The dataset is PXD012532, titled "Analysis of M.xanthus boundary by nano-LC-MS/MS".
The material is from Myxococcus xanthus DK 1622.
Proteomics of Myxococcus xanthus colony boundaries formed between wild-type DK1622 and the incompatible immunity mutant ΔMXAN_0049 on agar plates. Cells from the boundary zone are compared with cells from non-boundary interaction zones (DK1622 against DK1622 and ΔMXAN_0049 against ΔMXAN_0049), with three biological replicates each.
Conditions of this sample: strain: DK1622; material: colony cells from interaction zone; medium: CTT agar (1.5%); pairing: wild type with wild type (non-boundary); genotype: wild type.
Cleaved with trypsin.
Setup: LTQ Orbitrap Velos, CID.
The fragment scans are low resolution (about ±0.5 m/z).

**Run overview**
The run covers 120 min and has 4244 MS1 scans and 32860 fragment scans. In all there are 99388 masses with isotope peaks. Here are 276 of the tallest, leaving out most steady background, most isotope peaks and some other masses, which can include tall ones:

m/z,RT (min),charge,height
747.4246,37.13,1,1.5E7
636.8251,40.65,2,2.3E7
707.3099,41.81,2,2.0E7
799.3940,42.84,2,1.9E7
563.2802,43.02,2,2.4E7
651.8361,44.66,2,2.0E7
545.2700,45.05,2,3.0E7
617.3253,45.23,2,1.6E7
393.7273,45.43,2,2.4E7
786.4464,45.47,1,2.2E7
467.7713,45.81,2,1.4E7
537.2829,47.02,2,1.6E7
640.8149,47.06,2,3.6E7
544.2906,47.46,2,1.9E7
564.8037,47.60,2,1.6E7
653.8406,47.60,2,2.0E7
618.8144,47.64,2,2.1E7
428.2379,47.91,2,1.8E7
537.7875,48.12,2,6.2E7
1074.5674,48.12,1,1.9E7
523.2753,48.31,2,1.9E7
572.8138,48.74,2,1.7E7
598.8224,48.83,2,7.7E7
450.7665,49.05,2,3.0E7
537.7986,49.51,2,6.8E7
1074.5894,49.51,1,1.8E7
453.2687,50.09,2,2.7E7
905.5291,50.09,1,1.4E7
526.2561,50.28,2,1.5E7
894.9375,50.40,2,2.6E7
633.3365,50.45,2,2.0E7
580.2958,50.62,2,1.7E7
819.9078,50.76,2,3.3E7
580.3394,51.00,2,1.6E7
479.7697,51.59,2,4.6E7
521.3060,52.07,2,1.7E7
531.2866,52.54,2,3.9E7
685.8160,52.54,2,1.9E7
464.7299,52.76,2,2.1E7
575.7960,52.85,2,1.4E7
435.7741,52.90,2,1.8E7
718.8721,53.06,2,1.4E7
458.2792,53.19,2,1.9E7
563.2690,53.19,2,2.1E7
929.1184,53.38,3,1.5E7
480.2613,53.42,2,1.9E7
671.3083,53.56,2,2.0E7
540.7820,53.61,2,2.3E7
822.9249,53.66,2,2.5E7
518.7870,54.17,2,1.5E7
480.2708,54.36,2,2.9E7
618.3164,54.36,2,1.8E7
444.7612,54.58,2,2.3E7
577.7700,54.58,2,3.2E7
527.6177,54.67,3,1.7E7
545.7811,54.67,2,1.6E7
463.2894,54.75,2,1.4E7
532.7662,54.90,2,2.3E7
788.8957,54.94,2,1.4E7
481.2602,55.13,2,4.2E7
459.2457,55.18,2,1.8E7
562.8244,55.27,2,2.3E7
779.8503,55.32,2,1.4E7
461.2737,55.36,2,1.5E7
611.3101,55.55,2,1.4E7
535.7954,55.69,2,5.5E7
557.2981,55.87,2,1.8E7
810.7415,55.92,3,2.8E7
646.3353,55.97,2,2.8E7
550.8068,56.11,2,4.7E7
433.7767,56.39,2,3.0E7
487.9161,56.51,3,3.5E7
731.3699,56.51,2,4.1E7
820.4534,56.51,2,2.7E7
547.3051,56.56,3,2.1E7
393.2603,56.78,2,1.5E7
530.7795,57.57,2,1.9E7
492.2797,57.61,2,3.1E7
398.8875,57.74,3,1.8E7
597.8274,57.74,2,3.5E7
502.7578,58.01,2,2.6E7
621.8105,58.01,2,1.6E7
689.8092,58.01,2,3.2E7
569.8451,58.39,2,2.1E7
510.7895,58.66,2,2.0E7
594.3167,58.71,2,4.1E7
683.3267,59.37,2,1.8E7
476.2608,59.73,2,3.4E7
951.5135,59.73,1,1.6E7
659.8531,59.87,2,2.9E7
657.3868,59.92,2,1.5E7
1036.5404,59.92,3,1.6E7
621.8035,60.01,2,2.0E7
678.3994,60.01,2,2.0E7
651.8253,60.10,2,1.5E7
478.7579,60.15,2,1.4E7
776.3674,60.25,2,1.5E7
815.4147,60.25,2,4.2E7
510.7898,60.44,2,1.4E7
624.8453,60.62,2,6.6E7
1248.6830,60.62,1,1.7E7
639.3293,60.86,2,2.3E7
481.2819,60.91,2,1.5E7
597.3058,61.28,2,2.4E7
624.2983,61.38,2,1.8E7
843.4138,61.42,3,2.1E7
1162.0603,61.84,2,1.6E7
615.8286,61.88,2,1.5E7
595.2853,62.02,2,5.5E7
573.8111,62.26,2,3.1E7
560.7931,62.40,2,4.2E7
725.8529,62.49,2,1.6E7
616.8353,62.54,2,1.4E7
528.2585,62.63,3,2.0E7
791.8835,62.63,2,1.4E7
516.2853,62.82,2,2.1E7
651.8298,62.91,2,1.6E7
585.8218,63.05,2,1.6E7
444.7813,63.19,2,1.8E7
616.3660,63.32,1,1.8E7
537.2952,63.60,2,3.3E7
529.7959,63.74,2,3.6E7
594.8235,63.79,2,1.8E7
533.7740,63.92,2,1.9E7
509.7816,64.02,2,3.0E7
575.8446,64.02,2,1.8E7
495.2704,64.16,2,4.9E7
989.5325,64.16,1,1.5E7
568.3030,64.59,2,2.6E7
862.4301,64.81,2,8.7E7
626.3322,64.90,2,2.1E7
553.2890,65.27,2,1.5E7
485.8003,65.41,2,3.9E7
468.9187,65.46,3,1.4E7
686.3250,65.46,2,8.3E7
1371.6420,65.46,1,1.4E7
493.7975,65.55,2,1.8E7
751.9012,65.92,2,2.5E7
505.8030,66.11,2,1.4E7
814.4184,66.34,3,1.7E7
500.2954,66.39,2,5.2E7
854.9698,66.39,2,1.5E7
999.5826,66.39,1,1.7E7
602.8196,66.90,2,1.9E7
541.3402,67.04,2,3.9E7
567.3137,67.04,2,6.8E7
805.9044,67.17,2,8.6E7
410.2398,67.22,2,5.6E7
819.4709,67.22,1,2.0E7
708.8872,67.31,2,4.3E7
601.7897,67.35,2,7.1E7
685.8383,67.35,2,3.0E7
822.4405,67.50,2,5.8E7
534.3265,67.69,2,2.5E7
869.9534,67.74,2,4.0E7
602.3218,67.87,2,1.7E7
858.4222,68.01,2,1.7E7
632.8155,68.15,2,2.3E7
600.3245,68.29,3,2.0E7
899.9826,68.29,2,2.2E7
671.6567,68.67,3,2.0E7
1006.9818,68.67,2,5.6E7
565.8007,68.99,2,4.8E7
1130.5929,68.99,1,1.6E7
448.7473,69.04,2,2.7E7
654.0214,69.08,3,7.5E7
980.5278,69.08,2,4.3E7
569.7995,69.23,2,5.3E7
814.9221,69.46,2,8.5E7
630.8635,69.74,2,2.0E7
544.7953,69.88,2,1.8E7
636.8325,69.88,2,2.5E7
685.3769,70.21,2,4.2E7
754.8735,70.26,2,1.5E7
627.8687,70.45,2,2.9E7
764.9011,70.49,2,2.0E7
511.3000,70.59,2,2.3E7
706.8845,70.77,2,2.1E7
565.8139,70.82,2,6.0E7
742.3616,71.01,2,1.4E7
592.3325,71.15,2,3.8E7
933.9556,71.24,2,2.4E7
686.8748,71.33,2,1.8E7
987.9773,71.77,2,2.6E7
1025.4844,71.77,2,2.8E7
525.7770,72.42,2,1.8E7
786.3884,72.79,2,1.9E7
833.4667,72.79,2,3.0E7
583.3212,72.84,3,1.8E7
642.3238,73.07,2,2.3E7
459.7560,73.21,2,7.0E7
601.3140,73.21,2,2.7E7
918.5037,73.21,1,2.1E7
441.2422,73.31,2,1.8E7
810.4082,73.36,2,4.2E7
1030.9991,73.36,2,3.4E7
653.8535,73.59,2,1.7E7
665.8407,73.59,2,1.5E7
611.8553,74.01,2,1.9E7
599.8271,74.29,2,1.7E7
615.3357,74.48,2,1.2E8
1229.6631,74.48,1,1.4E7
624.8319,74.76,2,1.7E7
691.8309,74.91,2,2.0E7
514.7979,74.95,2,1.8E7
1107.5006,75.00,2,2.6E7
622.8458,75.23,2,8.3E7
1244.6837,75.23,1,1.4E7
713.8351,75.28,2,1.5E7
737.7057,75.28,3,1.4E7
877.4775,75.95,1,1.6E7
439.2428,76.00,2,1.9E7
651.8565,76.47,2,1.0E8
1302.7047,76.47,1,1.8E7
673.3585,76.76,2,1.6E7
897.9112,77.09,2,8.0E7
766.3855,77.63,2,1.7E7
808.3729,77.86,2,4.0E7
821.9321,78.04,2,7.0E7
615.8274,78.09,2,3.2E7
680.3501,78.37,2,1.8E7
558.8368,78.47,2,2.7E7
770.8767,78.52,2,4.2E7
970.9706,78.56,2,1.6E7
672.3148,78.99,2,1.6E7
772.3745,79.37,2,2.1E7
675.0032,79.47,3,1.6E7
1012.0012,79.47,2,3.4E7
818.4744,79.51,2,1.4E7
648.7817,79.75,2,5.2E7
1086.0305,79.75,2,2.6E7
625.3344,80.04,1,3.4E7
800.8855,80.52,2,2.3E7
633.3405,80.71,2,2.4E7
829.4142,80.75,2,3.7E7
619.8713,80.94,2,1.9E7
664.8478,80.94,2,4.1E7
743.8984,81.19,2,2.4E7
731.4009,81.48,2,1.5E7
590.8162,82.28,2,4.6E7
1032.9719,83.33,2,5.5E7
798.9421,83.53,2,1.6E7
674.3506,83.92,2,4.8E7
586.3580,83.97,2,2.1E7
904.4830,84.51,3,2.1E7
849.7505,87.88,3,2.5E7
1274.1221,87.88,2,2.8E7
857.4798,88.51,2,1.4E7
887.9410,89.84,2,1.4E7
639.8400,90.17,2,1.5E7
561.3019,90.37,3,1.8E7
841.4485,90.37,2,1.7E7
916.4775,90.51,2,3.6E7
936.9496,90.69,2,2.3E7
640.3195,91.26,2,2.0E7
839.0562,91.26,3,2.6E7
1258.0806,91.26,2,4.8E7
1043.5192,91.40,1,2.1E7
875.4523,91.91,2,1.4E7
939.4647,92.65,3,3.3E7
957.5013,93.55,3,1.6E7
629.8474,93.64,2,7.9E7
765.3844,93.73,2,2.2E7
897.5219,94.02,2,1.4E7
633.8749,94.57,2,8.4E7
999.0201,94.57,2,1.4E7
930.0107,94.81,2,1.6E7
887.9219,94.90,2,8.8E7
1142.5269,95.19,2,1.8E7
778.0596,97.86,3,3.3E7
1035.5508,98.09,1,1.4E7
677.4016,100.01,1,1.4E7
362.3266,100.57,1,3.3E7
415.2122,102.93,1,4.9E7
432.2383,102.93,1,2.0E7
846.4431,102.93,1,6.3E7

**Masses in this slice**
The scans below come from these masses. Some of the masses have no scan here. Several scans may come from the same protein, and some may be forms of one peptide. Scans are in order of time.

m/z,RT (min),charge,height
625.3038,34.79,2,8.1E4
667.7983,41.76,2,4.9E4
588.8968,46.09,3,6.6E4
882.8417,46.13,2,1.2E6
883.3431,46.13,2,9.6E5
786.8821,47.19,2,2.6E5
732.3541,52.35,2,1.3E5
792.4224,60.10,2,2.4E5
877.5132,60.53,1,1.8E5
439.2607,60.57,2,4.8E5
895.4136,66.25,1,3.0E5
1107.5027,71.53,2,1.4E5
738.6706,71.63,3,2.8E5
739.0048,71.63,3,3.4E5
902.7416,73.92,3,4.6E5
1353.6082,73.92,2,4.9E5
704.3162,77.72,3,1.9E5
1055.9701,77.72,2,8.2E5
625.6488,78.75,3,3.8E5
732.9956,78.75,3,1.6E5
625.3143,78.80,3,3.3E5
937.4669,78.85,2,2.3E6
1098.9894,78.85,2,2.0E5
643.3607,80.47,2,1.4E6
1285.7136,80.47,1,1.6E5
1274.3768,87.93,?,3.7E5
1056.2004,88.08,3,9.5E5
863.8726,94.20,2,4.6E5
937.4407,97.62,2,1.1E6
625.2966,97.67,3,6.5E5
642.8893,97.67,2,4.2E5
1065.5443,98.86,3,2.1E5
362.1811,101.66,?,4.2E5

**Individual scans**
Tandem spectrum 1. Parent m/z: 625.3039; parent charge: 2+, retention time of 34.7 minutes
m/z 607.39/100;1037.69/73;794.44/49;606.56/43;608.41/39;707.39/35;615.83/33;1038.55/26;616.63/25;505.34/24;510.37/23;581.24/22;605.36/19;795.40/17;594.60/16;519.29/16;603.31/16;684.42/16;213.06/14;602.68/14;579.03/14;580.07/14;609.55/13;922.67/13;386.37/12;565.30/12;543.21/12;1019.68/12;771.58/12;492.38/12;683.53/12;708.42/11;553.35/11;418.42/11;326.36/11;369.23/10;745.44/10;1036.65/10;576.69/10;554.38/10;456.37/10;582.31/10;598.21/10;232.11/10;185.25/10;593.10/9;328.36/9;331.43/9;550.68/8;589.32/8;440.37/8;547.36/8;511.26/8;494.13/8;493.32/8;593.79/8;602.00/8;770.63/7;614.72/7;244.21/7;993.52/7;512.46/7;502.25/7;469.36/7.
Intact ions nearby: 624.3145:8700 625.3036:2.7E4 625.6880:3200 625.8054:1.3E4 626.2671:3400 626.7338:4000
Annotated peaks:
a2: 185.25
b2: 213.06
y2: 232.11
b3: 328.36
y3: 331.43
y4: 418.42
b4: 456.37
y5: 505.34
y10++: 519.29
b5: 543.21
y6-NH3: 603.31
prec-H2O++: 615.83
y7: 707.39
y7 13C: 708.42
b7: 745.44
y8: 794.44
y8 13C: 795.40
y9: 922.67
y10: 1037.69
y10 13C: 1038.55
Best hit: LVDQSSDSSVGR
Estimated confidence: 99%
Protein: 5'-nucleotidase family protein (MXAN_2661, Q1D8Z3)

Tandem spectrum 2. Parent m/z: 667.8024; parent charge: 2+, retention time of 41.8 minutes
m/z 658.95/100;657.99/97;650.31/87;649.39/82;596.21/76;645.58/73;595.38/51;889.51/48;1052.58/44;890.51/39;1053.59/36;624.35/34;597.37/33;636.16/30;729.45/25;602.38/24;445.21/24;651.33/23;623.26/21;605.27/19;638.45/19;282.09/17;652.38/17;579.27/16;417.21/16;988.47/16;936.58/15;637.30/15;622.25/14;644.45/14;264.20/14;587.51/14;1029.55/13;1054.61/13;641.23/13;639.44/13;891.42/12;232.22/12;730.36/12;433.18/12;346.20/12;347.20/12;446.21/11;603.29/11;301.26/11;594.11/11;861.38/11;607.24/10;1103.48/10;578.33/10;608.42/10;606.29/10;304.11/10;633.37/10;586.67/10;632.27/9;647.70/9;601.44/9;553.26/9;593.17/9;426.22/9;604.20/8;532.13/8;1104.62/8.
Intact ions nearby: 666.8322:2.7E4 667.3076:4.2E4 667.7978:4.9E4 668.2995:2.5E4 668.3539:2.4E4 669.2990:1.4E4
Annotated peaks:
y2: 232.22
b3-H2O: 264.20
b3: 282.09
y3: 347.20
a4: 417.21
b4: 445.21
y10++: 596.21
b5: 605.27
b5 13C: 606.29
y11++: 624.35
prec-H2O++: 658.95
b8: 889.51
y8: 890.51
y8 13C: 891.42
b9: 988.47
y9: 1053.59
y9 13C: 1054.61
b10: 1103.48
b10 13C: 1104.62
Best hit: SGHYC[Carbamidomethyl]GNLVN[Deamidated]GR
Estimated confidence: 98%
Protein: 5'-nucleotidase family protein (MXAN_2661, Q1D8Z3)

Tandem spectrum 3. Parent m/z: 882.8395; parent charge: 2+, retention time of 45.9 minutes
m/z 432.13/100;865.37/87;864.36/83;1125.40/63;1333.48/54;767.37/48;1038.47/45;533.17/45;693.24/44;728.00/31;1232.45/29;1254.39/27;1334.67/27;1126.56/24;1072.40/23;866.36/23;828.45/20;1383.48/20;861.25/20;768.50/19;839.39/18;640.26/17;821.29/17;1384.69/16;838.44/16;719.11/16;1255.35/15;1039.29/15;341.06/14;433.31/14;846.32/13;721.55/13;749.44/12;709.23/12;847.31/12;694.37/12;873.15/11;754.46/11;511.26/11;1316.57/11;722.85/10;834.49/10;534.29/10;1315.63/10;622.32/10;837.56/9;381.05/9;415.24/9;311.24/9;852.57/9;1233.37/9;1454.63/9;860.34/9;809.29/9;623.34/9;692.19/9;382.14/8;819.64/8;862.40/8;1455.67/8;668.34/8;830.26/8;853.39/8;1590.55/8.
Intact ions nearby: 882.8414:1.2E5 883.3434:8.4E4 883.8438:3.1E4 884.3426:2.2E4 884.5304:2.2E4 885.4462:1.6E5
Annotated peaks:
b2: 311.24
b3: 382.14
y3-NH3: 415.24
y3: 432.13
y3 13C: 433.31
b4: 511.26
y4: 533.17
y4 13C: 534.29
b5-H2O: 622.32
b5: 640.26
y11++: 692.19
y5: 693.24
y5 13C: 694.37
b6-H2O: 709.23
y12++: 728.00
y13++: 809.29
y6: 821.29
y7-H2O: 860.34
y8: 1038.47
y8 13C: 1039.29
b9: 1072.40
y9: 1125.40
y9 13C: 1126.56
b10: 1232.45
b10 13C: 1233.37
y10: 1254.39
y10 13C: 1255.35
b11: 1333.48
b11 13C: 1334.67
y11: 1383.48
y12: 1454.63
y12 13C: 1455.67
b13: 1590.55
Best hit: FYAEESC[Carbamidomethyl]GQC[Carbamidomethyl]TPC[Carbamidomethyl]R
Estimated confidence: 99%
Protein: NADH-quinone oxidoreductase subunit F (MXAN_1085, Q1DDC8)

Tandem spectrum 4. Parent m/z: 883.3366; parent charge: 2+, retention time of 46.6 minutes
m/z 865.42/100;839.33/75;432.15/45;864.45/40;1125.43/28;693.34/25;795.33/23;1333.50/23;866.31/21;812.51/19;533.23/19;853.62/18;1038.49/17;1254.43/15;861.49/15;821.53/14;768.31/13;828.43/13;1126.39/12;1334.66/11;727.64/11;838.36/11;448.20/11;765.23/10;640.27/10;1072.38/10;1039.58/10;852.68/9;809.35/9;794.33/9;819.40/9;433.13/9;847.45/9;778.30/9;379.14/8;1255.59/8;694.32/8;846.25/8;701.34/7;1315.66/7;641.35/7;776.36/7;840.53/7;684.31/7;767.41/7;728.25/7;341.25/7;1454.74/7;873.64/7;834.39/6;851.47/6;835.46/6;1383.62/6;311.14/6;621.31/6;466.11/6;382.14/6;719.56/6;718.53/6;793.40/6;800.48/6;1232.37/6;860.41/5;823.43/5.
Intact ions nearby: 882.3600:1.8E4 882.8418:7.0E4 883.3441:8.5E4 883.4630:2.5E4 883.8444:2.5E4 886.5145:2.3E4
Annotated peaks:
b2: 311.14
b3: 382.14
y3: 432.15
y3 13C: 433.13
y4: 533.23
b5: 640.27
y5: 693.34
y5 13C: 694.32
y13++: 809.35
y6: 821.53
y7-H2O: 860.41
y8: 1038.49
y8 13C: 1039.58
b9: 1072.38
y9: 1125.43
y9 13C: 1126.39
b10: 1232.37
y10: 1254.43
y10 13C: 1255.59
b11: 1333.50
b11 13C: 1334.66
y11: 1383.62
Best hit: FYAEESC[Carbamidomethyl]GQC[Carbamidomethyl]TPC[Carbamidomethyl]R isolated at M+1
Estimated confidence: 90%
Protein: NADH-quinone oxidoreductase subunit F (MXAN_1085, Q1DDC8)

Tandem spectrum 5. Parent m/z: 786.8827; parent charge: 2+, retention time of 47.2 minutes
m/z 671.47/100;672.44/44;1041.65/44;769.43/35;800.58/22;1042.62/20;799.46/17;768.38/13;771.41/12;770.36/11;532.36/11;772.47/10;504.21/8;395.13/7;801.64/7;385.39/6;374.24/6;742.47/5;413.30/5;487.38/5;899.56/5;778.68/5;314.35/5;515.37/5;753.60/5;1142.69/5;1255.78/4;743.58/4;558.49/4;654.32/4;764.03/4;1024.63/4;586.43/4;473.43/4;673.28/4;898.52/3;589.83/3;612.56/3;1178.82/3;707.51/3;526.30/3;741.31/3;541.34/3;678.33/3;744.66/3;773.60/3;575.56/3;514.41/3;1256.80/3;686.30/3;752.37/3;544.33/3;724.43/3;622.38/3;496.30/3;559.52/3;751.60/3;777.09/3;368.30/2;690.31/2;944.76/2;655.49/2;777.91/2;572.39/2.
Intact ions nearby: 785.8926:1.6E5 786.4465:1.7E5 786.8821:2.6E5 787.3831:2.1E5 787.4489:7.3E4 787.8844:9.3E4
Annotated peaks:
b3: 395.13
y4-H2O: 413.30
a4: 504.21
b4: 532.36
y5-H2O: 541.34
b6: 686.30
b7-H2O or y7-NH3: 769.43
y10-NH3: 1024.63
y10: 1041.65
y10 13C: 1042.62
b10: 1142.69
y11: 1178.82
b11: 1255.78
b11 13C: 1256.80
Best hit: C[Carbamidomethyl]YAHPGTNIQINGK
Estimated confidence: 99%
Protein: 5'-nucleotidase family protein (MXAN_2661, Q1D8Z3)

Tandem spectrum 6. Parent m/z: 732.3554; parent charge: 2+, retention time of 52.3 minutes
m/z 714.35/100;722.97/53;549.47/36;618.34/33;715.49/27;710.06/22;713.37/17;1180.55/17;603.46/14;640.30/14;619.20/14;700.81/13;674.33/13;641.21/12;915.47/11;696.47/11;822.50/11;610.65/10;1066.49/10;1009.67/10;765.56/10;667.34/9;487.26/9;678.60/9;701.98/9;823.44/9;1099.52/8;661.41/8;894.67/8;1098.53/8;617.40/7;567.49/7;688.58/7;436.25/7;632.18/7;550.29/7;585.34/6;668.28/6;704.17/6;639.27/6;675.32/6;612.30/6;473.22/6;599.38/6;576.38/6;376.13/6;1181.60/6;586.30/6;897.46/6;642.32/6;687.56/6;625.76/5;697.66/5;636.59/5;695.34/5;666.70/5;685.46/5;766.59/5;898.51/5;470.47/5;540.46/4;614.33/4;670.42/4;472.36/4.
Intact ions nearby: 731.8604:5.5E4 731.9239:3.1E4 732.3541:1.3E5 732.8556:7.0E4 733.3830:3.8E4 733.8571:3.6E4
Annotated peaks:
y5: 549.47
y5 13C: 550.29
y6-NH3: 661.41
y6: 678.60
prec-H2O++: 722.97
y7: 765.56
y7 13C: 766.59
y8: 894.67
b9-H2O: 897.46
b9: 915.47
y9: 1009.67
y10: 1066.49
y11: 1180.55
y11 13C: 1181.60
Best hit: LAVNGDESEPGTFK
Estimated confidence: 99%
Protein: NADH-quinone oxidoreductase subunit F (MXAN_1085, Q1DDC8)

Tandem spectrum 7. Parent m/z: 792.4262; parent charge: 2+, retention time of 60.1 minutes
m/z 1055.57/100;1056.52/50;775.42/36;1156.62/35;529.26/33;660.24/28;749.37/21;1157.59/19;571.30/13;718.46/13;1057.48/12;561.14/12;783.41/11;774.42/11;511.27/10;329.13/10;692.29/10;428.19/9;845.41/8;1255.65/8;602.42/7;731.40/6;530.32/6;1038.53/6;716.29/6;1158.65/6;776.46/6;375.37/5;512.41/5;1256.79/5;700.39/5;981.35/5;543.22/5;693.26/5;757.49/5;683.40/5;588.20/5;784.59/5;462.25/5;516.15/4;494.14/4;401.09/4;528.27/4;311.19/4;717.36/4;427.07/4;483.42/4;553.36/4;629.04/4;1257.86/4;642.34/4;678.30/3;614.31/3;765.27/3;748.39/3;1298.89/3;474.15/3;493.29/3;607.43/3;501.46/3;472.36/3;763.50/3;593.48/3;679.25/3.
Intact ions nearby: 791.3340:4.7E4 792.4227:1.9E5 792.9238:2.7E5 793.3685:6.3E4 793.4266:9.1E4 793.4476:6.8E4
Annotated peaks:
b3-H2O: 311.19
b3: 329.13
b4: 428.19
y4: 474.15
b5-H2O: 511.27
y9++: 528.27
b5: 529.26
b5 13C: 530.32
y5-NH3: 571.30
y5: 588.20
y12++: 692.29
y6: 716.29
y13++: 749.37
prec-H2O++: 783.41
y7: 845.41
y9-NH3: 1038.53
y9: 1055.57
y9 13C: 1056.52
y10: 1156.62
y10 13C: 1157.59
y11: 1255.65
y11 13C: 1256.79
Best hit: SLQVTPLEQNEVAR
Estimated confidence: 99%
Protein: 5'-nucleotidase family protein (MXAN_2661, Q1D8Z3)

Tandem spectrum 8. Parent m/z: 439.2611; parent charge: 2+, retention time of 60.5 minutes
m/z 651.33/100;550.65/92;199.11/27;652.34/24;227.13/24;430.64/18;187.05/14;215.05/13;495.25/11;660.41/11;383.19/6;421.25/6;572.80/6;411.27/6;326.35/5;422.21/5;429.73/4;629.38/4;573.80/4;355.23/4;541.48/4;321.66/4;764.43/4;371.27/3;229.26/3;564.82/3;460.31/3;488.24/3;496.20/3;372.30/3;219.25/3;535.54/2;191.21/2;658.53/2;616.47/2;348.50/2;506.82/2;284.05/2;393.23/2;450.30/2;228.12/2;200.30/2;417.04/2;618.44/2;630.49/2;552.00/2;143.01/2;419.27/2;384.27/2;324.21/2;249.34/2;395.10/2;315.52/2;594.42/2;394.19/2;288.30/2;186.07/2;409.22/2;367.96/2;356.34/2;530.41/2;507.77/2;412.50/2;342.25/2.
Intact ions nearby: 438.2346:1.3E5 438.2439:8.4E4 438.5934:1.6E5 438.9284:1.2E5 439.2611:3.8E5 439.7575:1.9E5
Annotated peaks:
y2-NH3: 187.05
a2: 199.11
b2: 227.13
a4: 355.23
b4: 383.19
b4 13C: 384.27
y5: 495.25
y5 13C: 496.20
y7: 651.33
y7 13C: 652.34
y8: 764.43
Best hit: IIGVFGSGK
Estimated confidence: 99%
Protein: Molybdenum cofactor carrier protein (MXAN_4547, Q1D3Q8)

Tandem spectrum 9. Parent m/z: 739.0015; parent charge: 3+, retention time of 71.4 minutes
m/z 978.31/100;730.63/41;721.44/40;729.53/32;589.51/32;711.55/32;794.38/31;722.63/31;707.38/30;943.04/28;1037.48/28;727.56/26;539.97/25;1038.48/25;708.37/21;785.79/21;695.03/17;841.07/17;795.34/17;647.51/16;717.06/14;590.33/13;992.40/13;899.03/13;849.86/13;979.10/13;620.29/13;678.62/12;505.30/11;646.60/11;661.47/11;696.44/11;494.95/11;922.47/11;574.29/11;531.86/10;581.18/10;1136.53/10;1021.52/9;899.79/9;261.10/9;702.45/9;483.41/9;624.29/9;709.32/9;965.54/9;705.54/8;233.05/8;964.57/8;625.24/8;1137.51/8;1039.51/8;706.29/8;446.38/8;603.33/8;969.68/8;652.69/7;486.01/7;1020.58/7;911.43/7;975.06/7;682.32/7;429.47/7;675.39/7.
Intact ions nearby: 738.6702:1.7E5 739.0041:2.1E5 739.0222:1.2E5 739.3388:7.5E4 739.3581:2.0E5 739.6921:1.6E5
Annotated peaks:
b8++: 483.41
y5: 505.30
b9++: 539.97
b10++: 589.51
y6-NH3: 603.33
y6: 620.29
y13-H2O++ or y19+++: 696.44
y13++: 705.54
y7: 707.38
y8: 794.38
y8 13C: 795.34
b16++: 899.03
y9: 922.47
b8: 965.54
b18++: 992.40
y10: 1037.48
y11: 1136.53
y11 13C: 1137.51
Best hit: QGHAPWQC[Carbamidomethyl]LVDQSSDSSVGR isolated at M+1
Estimated confidence: 25%
Alternative assignments: QGHAPWQ[Deamidated]C[Carbamidomethyl]LVDQSSDSSVGR, 25%; QGHAPWQC[Carbamidomethyl]LVDQ[Deamidated]SSDSSVGR, 20%; Q[Deamidated]GHAPWQC[Carbamidomethyl]LVDQSSDSSVGR, 10%; other, 20%
Protein: 5'-nucleotidase family protein (MXAN_2661, Q1D8Z3), if the peptide is right

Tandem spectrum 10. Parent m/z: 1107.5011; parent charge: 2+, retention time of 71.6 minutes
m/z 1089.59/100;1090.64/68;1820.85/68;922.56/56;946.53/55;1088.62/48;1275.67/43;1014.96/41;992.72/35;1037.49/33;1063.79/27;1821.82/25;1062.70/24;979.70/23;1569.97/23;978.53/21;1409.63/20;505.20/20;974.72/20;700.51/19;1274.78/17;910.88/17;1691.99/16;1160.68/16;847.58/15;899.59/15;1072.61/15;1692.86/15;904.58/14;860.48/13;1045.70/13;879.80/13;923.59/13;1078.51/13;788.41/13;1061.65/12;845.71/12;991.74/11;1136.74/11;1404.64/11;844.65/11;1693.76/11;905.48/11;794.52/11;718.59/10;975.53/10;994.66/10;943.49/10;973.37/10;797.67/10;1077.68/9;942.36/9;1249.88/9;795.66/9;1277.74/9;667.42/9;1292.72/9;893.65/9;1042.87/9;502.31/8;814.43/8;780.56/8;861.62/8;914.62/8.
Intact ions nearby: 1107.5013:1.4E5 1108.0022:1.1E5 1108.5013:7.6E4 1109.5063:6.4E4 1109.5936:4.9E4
Compared with scan 1, the neutral mass is about 964.39 Da heavier. Recurring here: scan 1's y5, y8, y9 and y10. Moved by the same mass: that scan's b3 to 1292.72 (b11 here).
Annotated peaks:
y5: 505.20
b7-NH3: 788.41
y8: 794.52
y16++: 910.88
y9: 922.56
y9 13C: 923.59
y17++: 946.53
y18++: 1014.96
y10: 1037.49
b9: 1078.51
b11-NH3: 1275.67
b11: 1292.72
y13: 1409.63
y16: 1820.85
y16 13C: 1821.82
Best hit: QGHAPWQC[Carbamidomethyl]LVDQSSDSSVGR
Estimated confidence: 99%
Protein: 5'-nucleotidase family protein (MXAN_2661, Q1D8Z3)

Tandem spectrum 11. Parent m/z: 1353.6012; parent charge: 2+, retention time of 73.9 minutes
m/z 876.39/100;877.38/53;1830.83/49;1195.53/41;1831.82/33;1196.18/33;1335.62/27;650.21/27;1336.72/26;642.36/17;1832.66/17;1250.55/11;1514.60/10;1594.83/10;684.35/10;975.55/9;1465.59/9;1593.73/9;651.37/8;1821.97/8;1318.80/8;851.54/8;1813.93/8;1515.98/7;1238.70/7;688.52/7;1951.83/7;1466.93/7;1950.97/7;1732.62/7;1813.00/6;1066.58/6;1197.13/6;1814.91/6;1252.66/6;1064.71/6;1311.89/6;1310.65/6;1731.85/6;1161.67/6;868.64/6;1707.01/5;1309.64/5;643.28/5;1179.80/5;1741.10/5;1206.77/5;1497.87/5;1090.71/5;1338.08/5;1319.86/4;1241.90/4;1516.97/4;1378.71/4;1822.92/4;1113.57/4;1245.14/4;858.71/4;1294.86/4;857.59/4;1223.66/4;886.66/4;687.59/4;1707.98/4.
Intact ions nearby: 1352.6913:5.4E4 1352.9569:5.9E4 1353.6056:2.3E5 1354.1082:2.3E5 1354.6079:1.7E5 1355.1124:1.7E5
Annotated peaks:
y6: 650.21
y6 13C: 651.37
y8: 876.39
y8 13C: 877.38
y9: 975.55
b11: 1113.57
y22++: 1195.53
b12-H2O: 1223.66
y23++: 1245.14
y11: 1250.55
b13-H2O: 1310.65
y12: 1378.71
y13: 1465.59
y14: 1593.73
y14 13C: 1594.83
b16: 1731.85
b17: 1830.83
b17 13C: 1831.82
y17: 1950.97
y17 13C: 1951.83
Best hit: C[Carbamidomethyl]GVPGLTAEDIQSQC[Carbamidomethyl]DVPEGPYTGR
Estimated confidence: 99%
Protein: 5'-nucleotidase family protein (MXAN_2661, Q1D8Z3)

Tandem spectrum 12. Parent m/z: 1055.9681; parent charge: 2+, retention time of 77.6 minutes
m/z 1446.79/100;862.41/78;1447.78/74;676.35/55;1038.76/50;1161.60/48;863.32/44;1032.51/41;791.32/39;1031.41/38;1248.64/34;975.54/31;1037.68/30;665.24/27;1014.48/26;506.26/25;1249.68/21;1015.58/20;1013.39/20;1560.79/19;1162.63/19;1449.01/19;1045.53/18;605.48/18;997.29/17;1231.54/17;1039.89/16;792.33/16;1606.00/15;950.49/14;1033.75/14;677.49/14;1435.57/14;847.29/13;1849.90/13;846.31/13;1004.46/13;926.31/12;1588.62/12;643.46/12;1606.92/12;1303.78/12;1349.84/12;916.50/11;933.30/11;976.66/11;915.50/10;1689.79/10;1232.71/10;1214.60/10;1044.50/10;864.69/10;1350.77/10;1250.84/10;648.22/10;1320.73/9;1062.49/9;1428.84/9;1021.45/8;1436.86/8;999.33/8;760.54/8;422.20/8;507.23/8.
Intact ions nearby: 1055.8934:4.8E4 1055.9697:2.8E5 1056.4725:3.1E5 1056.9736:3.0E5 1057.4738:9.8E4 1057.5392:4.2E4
Annotated peaks:
b3: 422.20
y4: 506.26
y4 13C: 507.23
b5-NH3: 648.22
b5: 665.24
y6: 676.35
y6 13C: 677.49
y7: 791.32
y7 13C: 792.33
b7-NH3: 846.31
y8: 862.41
b8-NH3: 933.30
b8: 950.49
y9: 975.54
y9 13C: 976.66
a9: 1021.45
b9-H2O: 1031.41
y10-H2O: 1044.50
y10-NH3: 1045.53
y10: 1062.49
y11: 1161.60
y11 13C: 1162.63
b11-H2O: 1231.54
b11-H2O 13C: 1232.71
y12: 1248.64
b12: 1320.73
b13: 1435.57
y14: 1446.79
y14 13C: 1447.78
y15: 1560.79
y16: 1689.79
y17 or b17: 1849.90
Best hit: NFC[Carbamidomethyl]ENPTSVSIADAVEDSR
Estimated confidence: 99%
Protein: 5'-nucleotidase family protein (MXAN_2661, Q1D8Z3)

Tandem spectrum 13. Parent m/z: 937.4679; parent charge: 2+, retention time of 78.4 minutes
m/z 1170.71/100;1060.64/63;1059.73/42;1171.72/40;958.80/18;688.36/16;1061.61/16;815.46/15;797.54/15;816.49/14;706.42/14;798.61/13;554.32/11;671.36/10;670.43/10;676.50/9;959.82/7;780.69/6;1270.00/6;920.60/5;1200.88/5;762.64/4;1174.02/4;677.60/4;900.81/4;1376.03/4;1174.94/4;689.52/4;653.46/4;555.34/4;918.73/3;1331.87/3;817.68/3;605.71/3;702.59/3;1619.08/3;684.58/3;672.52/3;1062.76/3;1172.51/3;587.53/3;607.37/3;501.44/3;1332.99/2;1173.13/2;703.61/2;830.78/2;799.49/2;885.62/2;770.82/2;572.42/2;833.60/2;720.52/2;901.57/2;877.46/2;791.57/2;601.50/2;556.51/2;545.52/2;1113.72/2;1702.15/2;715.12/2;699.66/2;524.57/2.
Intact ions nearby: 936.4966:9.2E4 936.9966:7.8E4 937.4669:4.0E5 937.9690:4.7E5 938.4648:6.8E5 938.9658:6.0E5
Annotated peaks:
b6: 601.50
b7-H2O: 684.58
y7-NH3: 688.36
y7-NH3 13C: 689.52
b7: 702.59
y8: 762.64
b8-H2O: 797.54
b8: 815.46
y9: 833.60
y11: 1059.73
Best hit: TDVDLGTIPEAGPFGGATR
Estimated confidence: 90%
Protein: 5'-nucleotidase family protein (MXAN_2661, Q1D8Z3)

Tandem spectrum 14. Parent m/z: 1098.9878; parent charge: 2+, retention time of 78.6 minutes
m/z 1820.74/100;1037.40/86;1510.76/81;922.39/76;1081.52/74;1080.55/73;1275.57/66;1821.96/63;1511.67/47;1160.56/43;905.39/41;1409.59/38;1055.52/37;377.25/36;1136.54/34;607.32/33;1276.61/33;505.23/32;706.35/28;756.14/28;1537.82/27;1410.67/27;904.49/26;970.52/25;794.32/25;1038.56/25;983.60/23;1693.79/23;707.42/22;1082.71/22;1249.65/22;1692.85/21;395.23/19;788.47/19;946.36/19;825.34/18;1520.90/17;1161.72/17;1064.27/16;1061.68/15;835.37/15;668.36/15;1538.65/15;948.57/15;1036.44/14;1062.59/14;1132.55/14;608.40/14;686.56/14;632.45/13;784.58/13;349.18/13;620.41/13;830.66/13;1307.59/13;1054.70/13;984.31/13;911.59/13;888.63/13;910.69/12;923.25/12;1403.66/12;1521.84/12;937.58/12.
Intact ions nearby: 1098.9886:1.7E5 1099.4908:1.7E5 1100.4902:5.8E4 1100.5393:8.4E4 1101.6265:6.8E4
Against scan 10, this peptide measures about 17.03 Da lighter. Shared peaks include scan 10's y5, y8, y9, y10, y13, y16 and y17++. Shifted by that mass: scan 10's b11 to 1275.57.
Annotated peaks:
a4: 349.18
b4: 377.25
y5: 505.23
y6: 620.41
y8: 794.32
y9-NH3: 905.39
y9: 922.39
y9 13C: 923.25
y17-H2O++: 937.58
y17++: 946.36
b18++: 983.60
y10: 1037.40
y10 13C: 1038.56
a10: 1132.55
y11: 1136.54
b10: 1160.56
b10 13C: 1161.72
y12: 1249.65
b11: 1275.57
b11 13C: 1276.61
b12: 1403.66
y13: 1409.59
y13 13C: 1410.67
y16: 1820.74
Best hit: [Gln->pyro-Glu]-QGHAPWQC[Carbamidomethyl]LVDQSSDSSVGR
Estimated confidence: 99%
Protein: 5'-nucleotidase family protein (MXAN_2661, Q1D8Z3)

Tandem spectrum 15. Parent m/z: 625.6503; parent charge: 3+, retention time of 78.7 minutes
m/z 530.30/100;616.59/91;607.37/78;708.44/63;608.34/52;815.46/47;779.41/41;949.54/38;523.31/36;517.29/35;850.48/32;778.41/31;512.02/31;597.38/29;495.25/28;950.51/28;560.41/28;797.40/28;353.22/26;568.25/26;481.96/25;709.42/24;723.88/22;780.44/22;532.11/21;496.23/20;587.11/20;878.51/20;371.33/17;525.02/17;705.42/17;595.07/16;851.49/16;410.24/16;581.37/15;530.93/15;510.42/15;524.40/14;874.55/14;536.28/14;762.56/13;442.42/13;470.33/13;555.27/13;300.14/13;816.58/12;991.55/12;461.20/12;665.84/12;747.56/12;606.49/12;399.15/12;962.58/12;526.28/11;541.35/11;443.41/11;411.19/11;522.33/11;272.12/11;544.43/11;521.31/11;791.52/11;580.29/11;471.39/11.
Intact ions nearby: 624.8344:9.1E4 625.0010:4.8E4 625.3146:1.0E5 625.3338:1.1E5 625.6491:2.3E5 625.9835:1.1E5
Annotated peaks:
y5: 461.20
y10++: 481.96
b10++ or y11-H2O++: 521.31
b5-H2O: 526.28
y11++: 530.30
b5: 544.43
y12++: 587.11
y14++: 665.84
y7: 705.42
y8: 762.56
b8-H2O: 797.40
b8: 815.46
b8 13C: 816.58
b18++: 850.48
y10: 962.58
Best hit: TDVDLGTIPEAGPFGGATR isolated at M+1
Estimated confidence: 99%
Protein: 5'-nucleotidase family protein (MXAN_2661, Q1D8Z3)

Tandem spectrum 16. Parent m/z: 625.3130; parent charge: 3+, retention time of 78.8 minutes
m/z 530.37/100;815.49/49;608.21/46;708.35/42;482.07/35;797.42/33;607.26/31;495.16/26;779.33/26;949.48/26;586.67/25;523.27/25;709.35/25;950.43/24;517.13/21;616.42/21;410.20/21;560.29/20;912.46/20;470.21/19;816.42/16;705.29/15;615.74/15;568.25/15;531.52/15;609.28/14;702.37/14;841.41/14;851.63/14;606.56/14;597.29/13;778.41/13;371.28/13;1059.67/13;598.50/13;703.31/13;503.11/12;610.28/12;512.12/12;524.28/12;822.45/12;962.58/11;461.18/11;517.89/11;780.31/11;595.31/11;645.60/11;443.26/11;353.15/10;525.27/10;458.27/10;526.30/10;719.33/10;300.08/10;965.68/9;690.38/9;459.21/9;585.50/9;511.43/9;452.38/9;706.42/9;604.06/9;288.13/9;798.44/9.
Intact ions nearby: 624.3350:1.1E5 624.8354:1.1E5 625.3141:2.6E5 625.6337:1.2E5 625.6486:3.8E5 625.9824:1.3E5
The same neutral mass as scan 13, in a different charge state and at about the same time. Shared peaks include scan 13's b7, b8 and y11.
Annotated peaks:
a3: 288.13
y5: 461.18
y10++: 482.07
y11++: 530.37
b12++: 585.50
y12++: 586.67
y6: 608.21
y6 13C: 609.28
b7: 702.37
y7: 705.29
y7 13C: 706.42
b8-H2O: 797.42
b8-H2O 13C: 798.44
b8: 815.49
b8 13C: 816.42
b9: 912.46
y10: 962.58
y11: 1059.67
Best hit: TDVDLGTIPEAGPFGGATR
Estimated confidence: 90%
Protein: 5'-nucleotidase family protein (MXAN_2661, Q1D8Z3)

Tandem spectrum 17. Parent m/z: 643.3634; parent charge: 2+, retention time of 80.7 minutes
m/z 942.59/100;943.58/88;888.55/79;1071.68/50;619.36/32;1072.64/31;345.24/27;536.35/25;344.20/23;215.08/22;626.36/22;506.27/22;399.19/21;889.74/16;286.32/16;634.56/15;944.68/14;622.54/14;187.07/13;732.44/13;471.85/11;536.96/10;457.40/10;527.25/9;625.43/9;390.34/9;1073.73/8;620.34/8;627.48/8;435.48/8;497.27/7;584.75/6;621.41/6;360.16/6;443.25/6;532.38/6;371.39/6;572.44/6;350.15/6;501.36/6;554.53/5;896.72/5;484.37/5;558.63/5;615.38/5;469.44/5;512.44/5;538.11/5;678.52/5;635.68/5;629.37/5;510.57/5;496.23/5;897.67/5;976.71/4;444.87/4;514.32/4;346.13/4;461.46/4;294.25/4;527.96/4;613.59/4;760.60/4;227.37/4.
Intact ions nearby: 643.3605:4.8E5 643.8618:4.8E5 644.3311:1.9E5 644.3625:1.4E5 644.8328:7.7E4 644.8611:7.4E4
Annotated peaks:
y2-NH3 or a2: 187.07
b2: 215.08
b3: 344.20
y3: 390.34
y4-H2O: 443.25
y9++: 471.85
y5-H2O: 514.32
y5: 532.38
b5-H2O: 536.35
y6: 619.36
y6 13C: 620.34
prec-H2O++: 634.56
y7: 732.44
y9: 942.59
y10: 1071.68
y10 13C: 1072.64
Best hit: TIEPIISAAWGK
Estimated confidence: 99%
Protein: NADH-quinone oxidoreductase subunit F (MXAN_1085, Q1DDC8)

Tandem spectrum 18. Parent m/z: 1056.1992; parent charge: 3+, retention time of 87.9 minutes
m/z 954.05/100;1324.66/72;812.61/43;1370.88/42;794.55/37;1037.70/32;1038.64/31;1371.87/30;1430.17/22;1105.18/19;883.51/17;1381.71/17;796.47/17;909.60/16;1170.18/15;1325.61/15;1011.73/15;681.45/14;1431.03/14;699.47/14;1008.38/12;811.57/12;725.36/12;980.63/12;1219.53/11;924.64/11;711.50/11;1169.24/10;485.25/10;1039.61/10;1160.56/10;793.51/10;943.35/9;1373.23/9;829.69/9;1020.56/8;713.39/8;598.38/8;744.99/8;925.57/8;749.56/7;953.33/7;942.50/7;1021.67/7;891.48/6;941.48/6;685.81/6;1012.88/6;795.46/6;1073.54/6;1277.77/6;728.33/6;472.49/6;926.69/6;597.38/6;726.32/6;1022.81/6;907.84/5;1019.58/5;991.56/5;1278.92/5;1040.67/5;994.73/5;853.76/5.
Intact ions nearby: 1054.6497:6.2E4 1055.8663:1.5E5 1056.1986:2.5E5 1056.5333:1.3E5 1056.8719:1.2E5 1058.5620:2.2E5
Annotated peaks: no ion series assigned
Best hit: unassigned

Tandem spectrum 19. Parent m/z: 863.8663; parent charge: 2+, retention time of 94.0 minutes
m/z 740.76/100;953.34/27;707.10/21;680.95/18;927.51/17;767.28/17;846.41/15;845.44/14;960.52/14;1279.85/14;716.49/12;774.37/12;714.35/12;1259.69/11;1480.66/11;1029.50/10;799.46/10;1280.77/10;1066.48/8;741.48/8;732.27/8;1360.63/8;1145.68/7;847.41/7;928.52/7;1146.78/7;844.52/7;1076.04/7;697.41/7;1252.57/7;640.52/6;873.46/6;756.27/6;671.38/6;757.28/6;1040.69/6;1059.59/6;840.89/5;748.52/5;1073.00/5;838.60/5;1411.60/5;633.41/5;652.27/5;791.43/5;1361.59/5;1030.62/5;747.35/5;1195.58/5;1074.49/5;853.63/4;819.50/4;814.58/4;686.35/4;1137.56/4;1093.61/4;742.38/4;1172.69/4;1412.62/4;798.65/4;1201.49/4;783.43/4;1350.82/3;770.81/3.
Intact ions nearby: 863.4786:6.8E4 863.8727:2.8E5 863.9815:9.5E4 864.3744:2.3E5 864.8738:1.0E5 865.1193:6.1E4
Annotated peaks:
a6: 633.41
y12++: 740.76
y6: 767.28
b7: 774.37
y7: 953.34
b8: 960.52
y8: 1066.48
y9: 1137.56
y10: 1252.57
y12: 1480.66
Best hit: VFPMDALWC[Carbamidomethyl]DDAMR
Estimated confidence: 99%
Protein: 5'-nucleotidase family protein (MXAN_2661, Q1D8Z3)

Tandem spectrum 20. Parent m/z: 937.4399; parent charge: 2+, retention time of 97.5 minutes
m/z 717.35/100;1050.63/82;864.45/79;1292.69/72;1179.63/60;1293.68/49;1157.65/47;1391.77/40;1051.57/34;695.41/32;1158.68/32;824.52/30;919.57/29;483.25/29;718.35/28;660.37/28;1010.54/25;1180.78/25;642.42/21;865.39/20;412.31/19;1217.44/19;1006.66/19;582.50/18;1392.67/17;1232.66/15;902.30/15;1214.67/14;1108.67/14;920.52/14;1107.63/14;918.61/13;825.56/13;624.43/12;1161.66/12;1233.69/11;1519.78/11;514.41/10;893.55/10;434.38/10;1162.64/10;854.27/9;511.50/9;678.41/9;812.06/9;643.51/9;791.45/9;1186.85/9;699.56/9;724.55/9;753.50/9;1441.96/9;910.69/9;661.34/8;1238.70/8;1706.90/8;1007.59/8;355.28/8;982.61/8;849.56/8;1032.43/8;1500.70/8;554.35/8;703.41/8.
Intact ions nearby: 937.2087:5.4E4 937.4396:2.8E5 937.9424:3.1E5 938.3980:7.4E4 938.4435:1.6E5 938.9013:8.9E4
Annotated peaks:
b3: 355.28
y4: 434.38
b4: 483.25
a5: 554.35
b5: 582.50
y6-H2O: 642.42
y6-H2O 13C: 643.51
y6: 660.37
y6 13C: 661.34
b6-NH3: 678.41
b6: 695.41
y7: 717.35
y7 13C: 718.35
b7: 824.52
b7 13C: 825.56
y8: 864.45
y8 13C: 865.39
y15++: 902.30
a8: 982.61
b8: 1010.54
y9-H2O: 1032.43
y9: 1050.63
y9 13C: 1051.57
b9: 1157.65
b9 13C: 1158.68
y10: 1179.63
y10 13C: 1180.78
b10: 1214.67
y11: 1292.69
y11 13C: 1293.68
y12: 1391.77
y12 13C: 1392.67
y13: 1519.78
Best hit: APWQVLEWFGPEGDDK
Estimated confidence: 99%
Protein: 5'-nucleotidase family protein (MXAN_2661, Q1D8Z3)

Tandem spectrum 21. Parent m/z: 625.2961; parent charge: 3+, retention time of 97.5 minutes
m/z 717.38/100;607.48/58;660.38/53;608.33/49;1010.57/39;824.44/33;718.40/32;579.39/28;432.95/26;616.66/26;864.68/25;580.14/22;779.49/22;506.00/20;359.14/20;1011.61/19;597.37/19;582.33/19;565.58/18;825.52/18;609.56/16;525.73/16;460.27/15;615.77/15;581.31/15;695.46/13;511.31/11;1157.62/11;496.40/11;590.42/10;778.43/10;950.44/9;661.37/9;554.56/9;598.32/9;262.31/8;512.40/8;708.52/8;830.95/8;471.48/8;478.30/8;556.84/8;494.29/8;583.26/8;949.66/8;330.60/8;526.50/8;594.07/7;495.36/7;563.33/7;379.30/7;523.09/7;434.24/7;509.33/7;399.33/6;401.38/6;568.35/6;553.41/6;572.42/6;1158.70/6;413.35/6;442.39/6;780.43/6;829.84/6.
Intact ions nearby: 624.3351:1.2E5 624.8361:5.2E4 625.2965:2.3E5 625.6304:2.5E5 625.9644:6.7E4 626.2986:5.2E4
Same neutral mass as scan 20, at another charge and at about the same time. Shared peaks include that scan's b5, b6, b7, b8, b9, y4, y6 and y7.
Annotated peaks:
y2: 262.31
y6++: 330.60
y3-H2O or y7++: 359.14
y8++: 432.95
y4: 434.24
b8++: 506.00
y9++: 525.73
y5: 563.33
b9++: 579.39
b5: 582.33
b5 13C: 583.26
y10++: 590.42
y6: 660.38
y6 13C: 661.37
b6: 695.46
y7: 717.38
y7 13C: 718.40
b7: 824.44
b7 13C: 825.52
b15++: 864.68
b8: 1010.57
b8 13C: 1011.61
b9: 1157.62
b9 13C: 1158.70
Best hit: APWQVLEWFGPEGDDK
Estimated confidence: 99%
Protein: 5'-nucleotidase family protein (MXAN_2661, Q1D8Z3)

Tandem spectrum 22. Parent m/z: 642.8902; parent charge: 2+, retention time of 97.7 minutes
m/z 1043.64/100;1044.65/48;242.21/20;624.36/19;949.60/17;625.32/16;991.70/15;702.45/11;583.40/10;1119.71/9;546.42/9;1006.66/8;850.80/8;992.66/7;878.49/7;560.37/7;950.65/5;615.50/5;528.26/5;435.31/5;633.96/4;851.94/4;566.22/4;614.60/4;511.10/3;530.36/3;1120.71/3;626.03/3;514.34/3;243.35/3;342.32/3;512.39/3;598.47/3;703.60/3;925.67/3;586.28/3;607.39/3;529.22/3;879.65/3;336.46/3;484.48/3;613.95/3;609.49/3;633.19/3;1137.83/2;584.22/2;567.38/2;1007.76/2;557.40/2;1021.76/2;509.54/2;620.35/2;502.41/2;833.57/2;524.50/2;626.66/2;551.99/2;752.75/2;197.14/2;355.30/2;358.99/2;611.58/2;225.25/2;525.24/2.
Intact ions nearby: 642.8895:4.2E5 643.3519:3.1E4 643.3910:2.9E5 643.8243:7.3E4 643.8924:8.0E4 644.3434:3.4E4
Annotated peaks:
b2-NH3: 225.25
b2: 242.21
y4: 435.31
b5: 583.40
b5 13C: 584.22
prec-H2O++: 633.96
y7: 702.45
y7 13C: 703.60
b8-NH3: 833.57
b9: 949.60
b9 13C: 950.65
b10: 1006.66
b10 13C: 1007.76
y10: 1043.64
y10 13C: 1044.65
b11: 1119.71
b11 13C: 1120.71
Best hit: LKPPFPAVVGLF
Estimated confidence: 99%
Protein: NADH-quinone oxidoreductase subunit F (MXAN_1085, Q1DDC8)

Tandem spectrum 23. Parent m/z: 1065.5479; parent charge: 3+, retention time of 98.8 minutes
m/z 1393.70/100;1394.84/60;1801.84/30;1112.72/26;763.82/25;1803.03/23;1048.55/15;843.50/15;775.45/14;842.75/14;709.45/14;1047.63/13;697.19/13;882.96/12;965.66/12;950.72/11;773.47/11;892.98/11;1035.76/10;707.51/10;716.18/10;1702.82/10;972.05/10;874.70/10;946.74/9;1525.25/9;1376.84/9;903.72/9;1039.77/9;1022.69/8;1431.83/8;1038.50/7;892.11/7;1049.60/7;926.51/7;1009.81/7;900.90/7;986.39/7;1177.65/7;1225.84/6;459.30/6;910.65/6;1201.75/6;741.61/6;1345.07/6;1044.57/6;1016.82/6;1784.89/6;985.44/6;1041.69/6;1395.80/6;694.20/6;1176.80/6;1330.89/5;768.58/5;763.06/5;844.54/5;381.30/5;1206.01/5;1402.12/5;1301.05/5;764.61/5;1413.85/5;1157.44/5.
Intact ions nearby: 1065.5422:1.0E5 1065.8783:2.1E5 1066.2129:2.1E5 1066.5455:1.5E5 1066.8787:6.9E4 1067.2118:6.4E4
Annotated peaks:
y3: 381.30
y7: 709.45
b7: 775.45
b8: 874.70
y17++: 882.96
y9: 965.66
b19++: 985.44
y10: 1112.72
b11: 1201.75
y11: 1225.84
b12: 1330.89
y13-NH3: 1376.84
y13: 1393.70
y13 13C: 1394.84
b13-H2O: 1413.85
b13: 1431.83
b29++: 1525.25
b16: 1702.82
b17-NH3: 1784.89
b17: 1801.84
b17 13C: 1803.03
Best hit: LFGC[Carbamidomethyl]PTVVNNVETLASVPAIFQQGAEAYAK
Estimated confidence: 90%
Protein: NADH-quinone oxidoreductase subunit F (MXAN_1085, Q1DDC8)

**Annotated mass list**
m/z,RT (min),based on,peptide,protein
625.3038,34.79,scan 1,LVDQSSDSSVGR,5'-nucleotidase family protein (Q1D8Z3)
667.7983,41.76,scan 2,SGHYC[Carbamidomethyl]GNLVN[Deamidated]GR,5'-nucleotidase family protein (Q1D8Z3)
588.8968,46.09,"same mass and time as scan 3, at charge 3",FYAEESC[Carbamidomethyl]GQC[Carbamidomethyl]TPC[Carbamidomethyl]R,NADH-quinone oxidoreductase subunit F (Q1DDC8)
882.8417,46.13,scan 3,FYAEESC[Carbamidomethyl]GQC[Carbamidomethyl]TPC[Carbamidomethyl]R,NADH-quinone oxidoreductase subunit F (Q1DDC8)
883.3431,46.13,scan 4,FYAEESC[Carbamidomethyl]GQC[Carbamidomethyl]TPC[Carbamidomethyl]R isolated at M+1,NADH-quinone oxidoreductase subunit F (Q1DDC8)
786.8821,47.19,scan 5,C[Carbamidomethyl]YAHPGTNIQINGK,5'-nucleotidase family protein (Q1D8Z3)
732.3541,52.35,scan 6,LAVNGDESEPGTFK,NADH-quinone oxidoreductase subunit F (Q1DDC8)
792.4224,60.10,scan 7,SLQVTPLEQNEVAR,5'-nucleotidase family protein (Q1D8Z3)
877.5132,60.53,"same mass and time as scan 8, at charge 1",IIGVFGSGK,Molybdenum cofactor carrier protein (Q1D3Q8)
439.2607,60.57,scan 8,IIGVFGSGK,Molybdenum cofactor carrier protein (Q1D3Q8)
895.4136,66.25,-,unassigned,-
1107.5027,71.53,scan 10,QGHAPWQC[Carbamidomethyl]LVDQSSDSSVGR,5'-nucleotidase family protein (Q1D8Z3)
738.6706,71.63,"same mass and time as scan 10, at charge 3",QGHAPWQC[Carbamidomethyl]LVDQSSDSSVGR,5'-nucleotidase family protein (Q1D8Z3)
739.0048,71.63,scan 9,QGHAPWQC[Carbamidomethyl]LVDQSSDSSVGR isolated at M+1 (only a guess),"5'-nucleotidase family protein (Q1D8Z3), if the peptide is right"
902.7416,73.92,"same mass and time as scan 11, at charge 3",C[Carbamidomethyl]GVPGLTAEDIQSQC[Carbamidomethyl]DVPEGPYTGR,5'-nucleotidase family protein (Q1D8Z3)
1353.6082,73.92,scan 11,C[Carbamidomethyl]GVPGLTAEDIQSQC[Carbamidomethyl]DVPEGPYTGR,5'-nucleotidase family protein (Q1D8Z3)
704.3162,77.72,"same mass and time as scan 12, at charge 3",NFC[Carbamidomethyl]ENPTSVSIADAVEDSR,5'-nucleotidase family protein (Q1D8Z3)
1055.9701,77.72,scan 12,NFC[Carbamidomethyl]ENPTSVSIADAVEDSR,5'-nucleotidase family protein (Q1D8Z3)
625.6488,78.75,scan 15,TDVDLGTIPEAGPFGGATR isolated at M+1,5'-nucleotidase family protein (Q1D8Z3)
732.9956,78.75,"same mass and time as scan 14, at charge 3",[Gln->pyro-Glu]-QGHAPWQC[Carbamidomethyl]LVDQSSDSSVGR,5'-nucleotidase family protein (Q1D8Z3)
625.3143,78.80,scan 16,TDVDLGTIPEAGPFGGATR,5'-nucleotidase family protein (Q1D8Z3)
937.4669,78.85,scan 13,TDVDLGTIPEAGPFGGATR,5'-nucleotidase family protein (Q1D8Z3)
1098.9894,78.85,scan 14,[Gln->pyro-Glu]-QGHAPWQC[Carbamidomethyl]LVDQSSDSSVGR,5'-nucleotidase family protein (Q1D8Z3)
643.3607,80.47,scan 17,TIEPIISAAWGK,NADH-quinone oxidoreductase subunit F (Q1DDC8)
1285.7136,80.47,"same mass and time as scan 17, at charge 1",TIEPIISAAWGK,NADH-quinone oxidoreductase subunit F (Q1DDC8)
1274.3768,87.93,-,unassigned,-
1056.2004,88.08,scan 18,unassigned,-
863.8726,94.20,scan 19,VFPMDALWC[Carbamidomethyl]DDAMR,5'-nucleotidase family protein (Q1D8Z3)
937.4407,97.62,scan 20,APWQVLEWFGPEGDDK,5'-nucleotidase family protein (Q1D8Z3)
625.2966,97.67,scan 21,APWQVLEWFGPEGDDK,5'-nucleotidase family protein (Q1D8Z3)
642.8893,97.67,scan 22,LKPPFPAVVGLF,NADH-quinone oxidoreductase subunit F (Q1DDC8)
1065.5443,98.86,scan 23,LFGC[Carbamidomethyl]PTVVNNVETLASVPAIFQQGAEAYAK,NADH-quinone oxidoreductase subunit F (Q1DDC8)
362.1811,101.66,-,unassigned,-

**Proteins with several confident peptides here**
- Scans 1, 2, 5, 7, 10, 11, 12, 13, 14, 15, 16, 19, 20 and 21: 10 peptides of 5'-nucleotidase family protein (MXAN_2661, Q1D8Z3). These scans cover residues 57-75, 206-219, 268-283, 362-375, 570-603, 668-679, 723-747 and 770-788 of its 794 residues. Scan 9 may belong here too.
- Scans 3, 4, 6, 17, 22 and 23: 5 peptides of NADH-quinone oxidoreductase subunit F (MXAN_1085, Q1DDC8). These scans cover residues 7-18, 83-96, 195-234 and 343-356 of its 446 residues.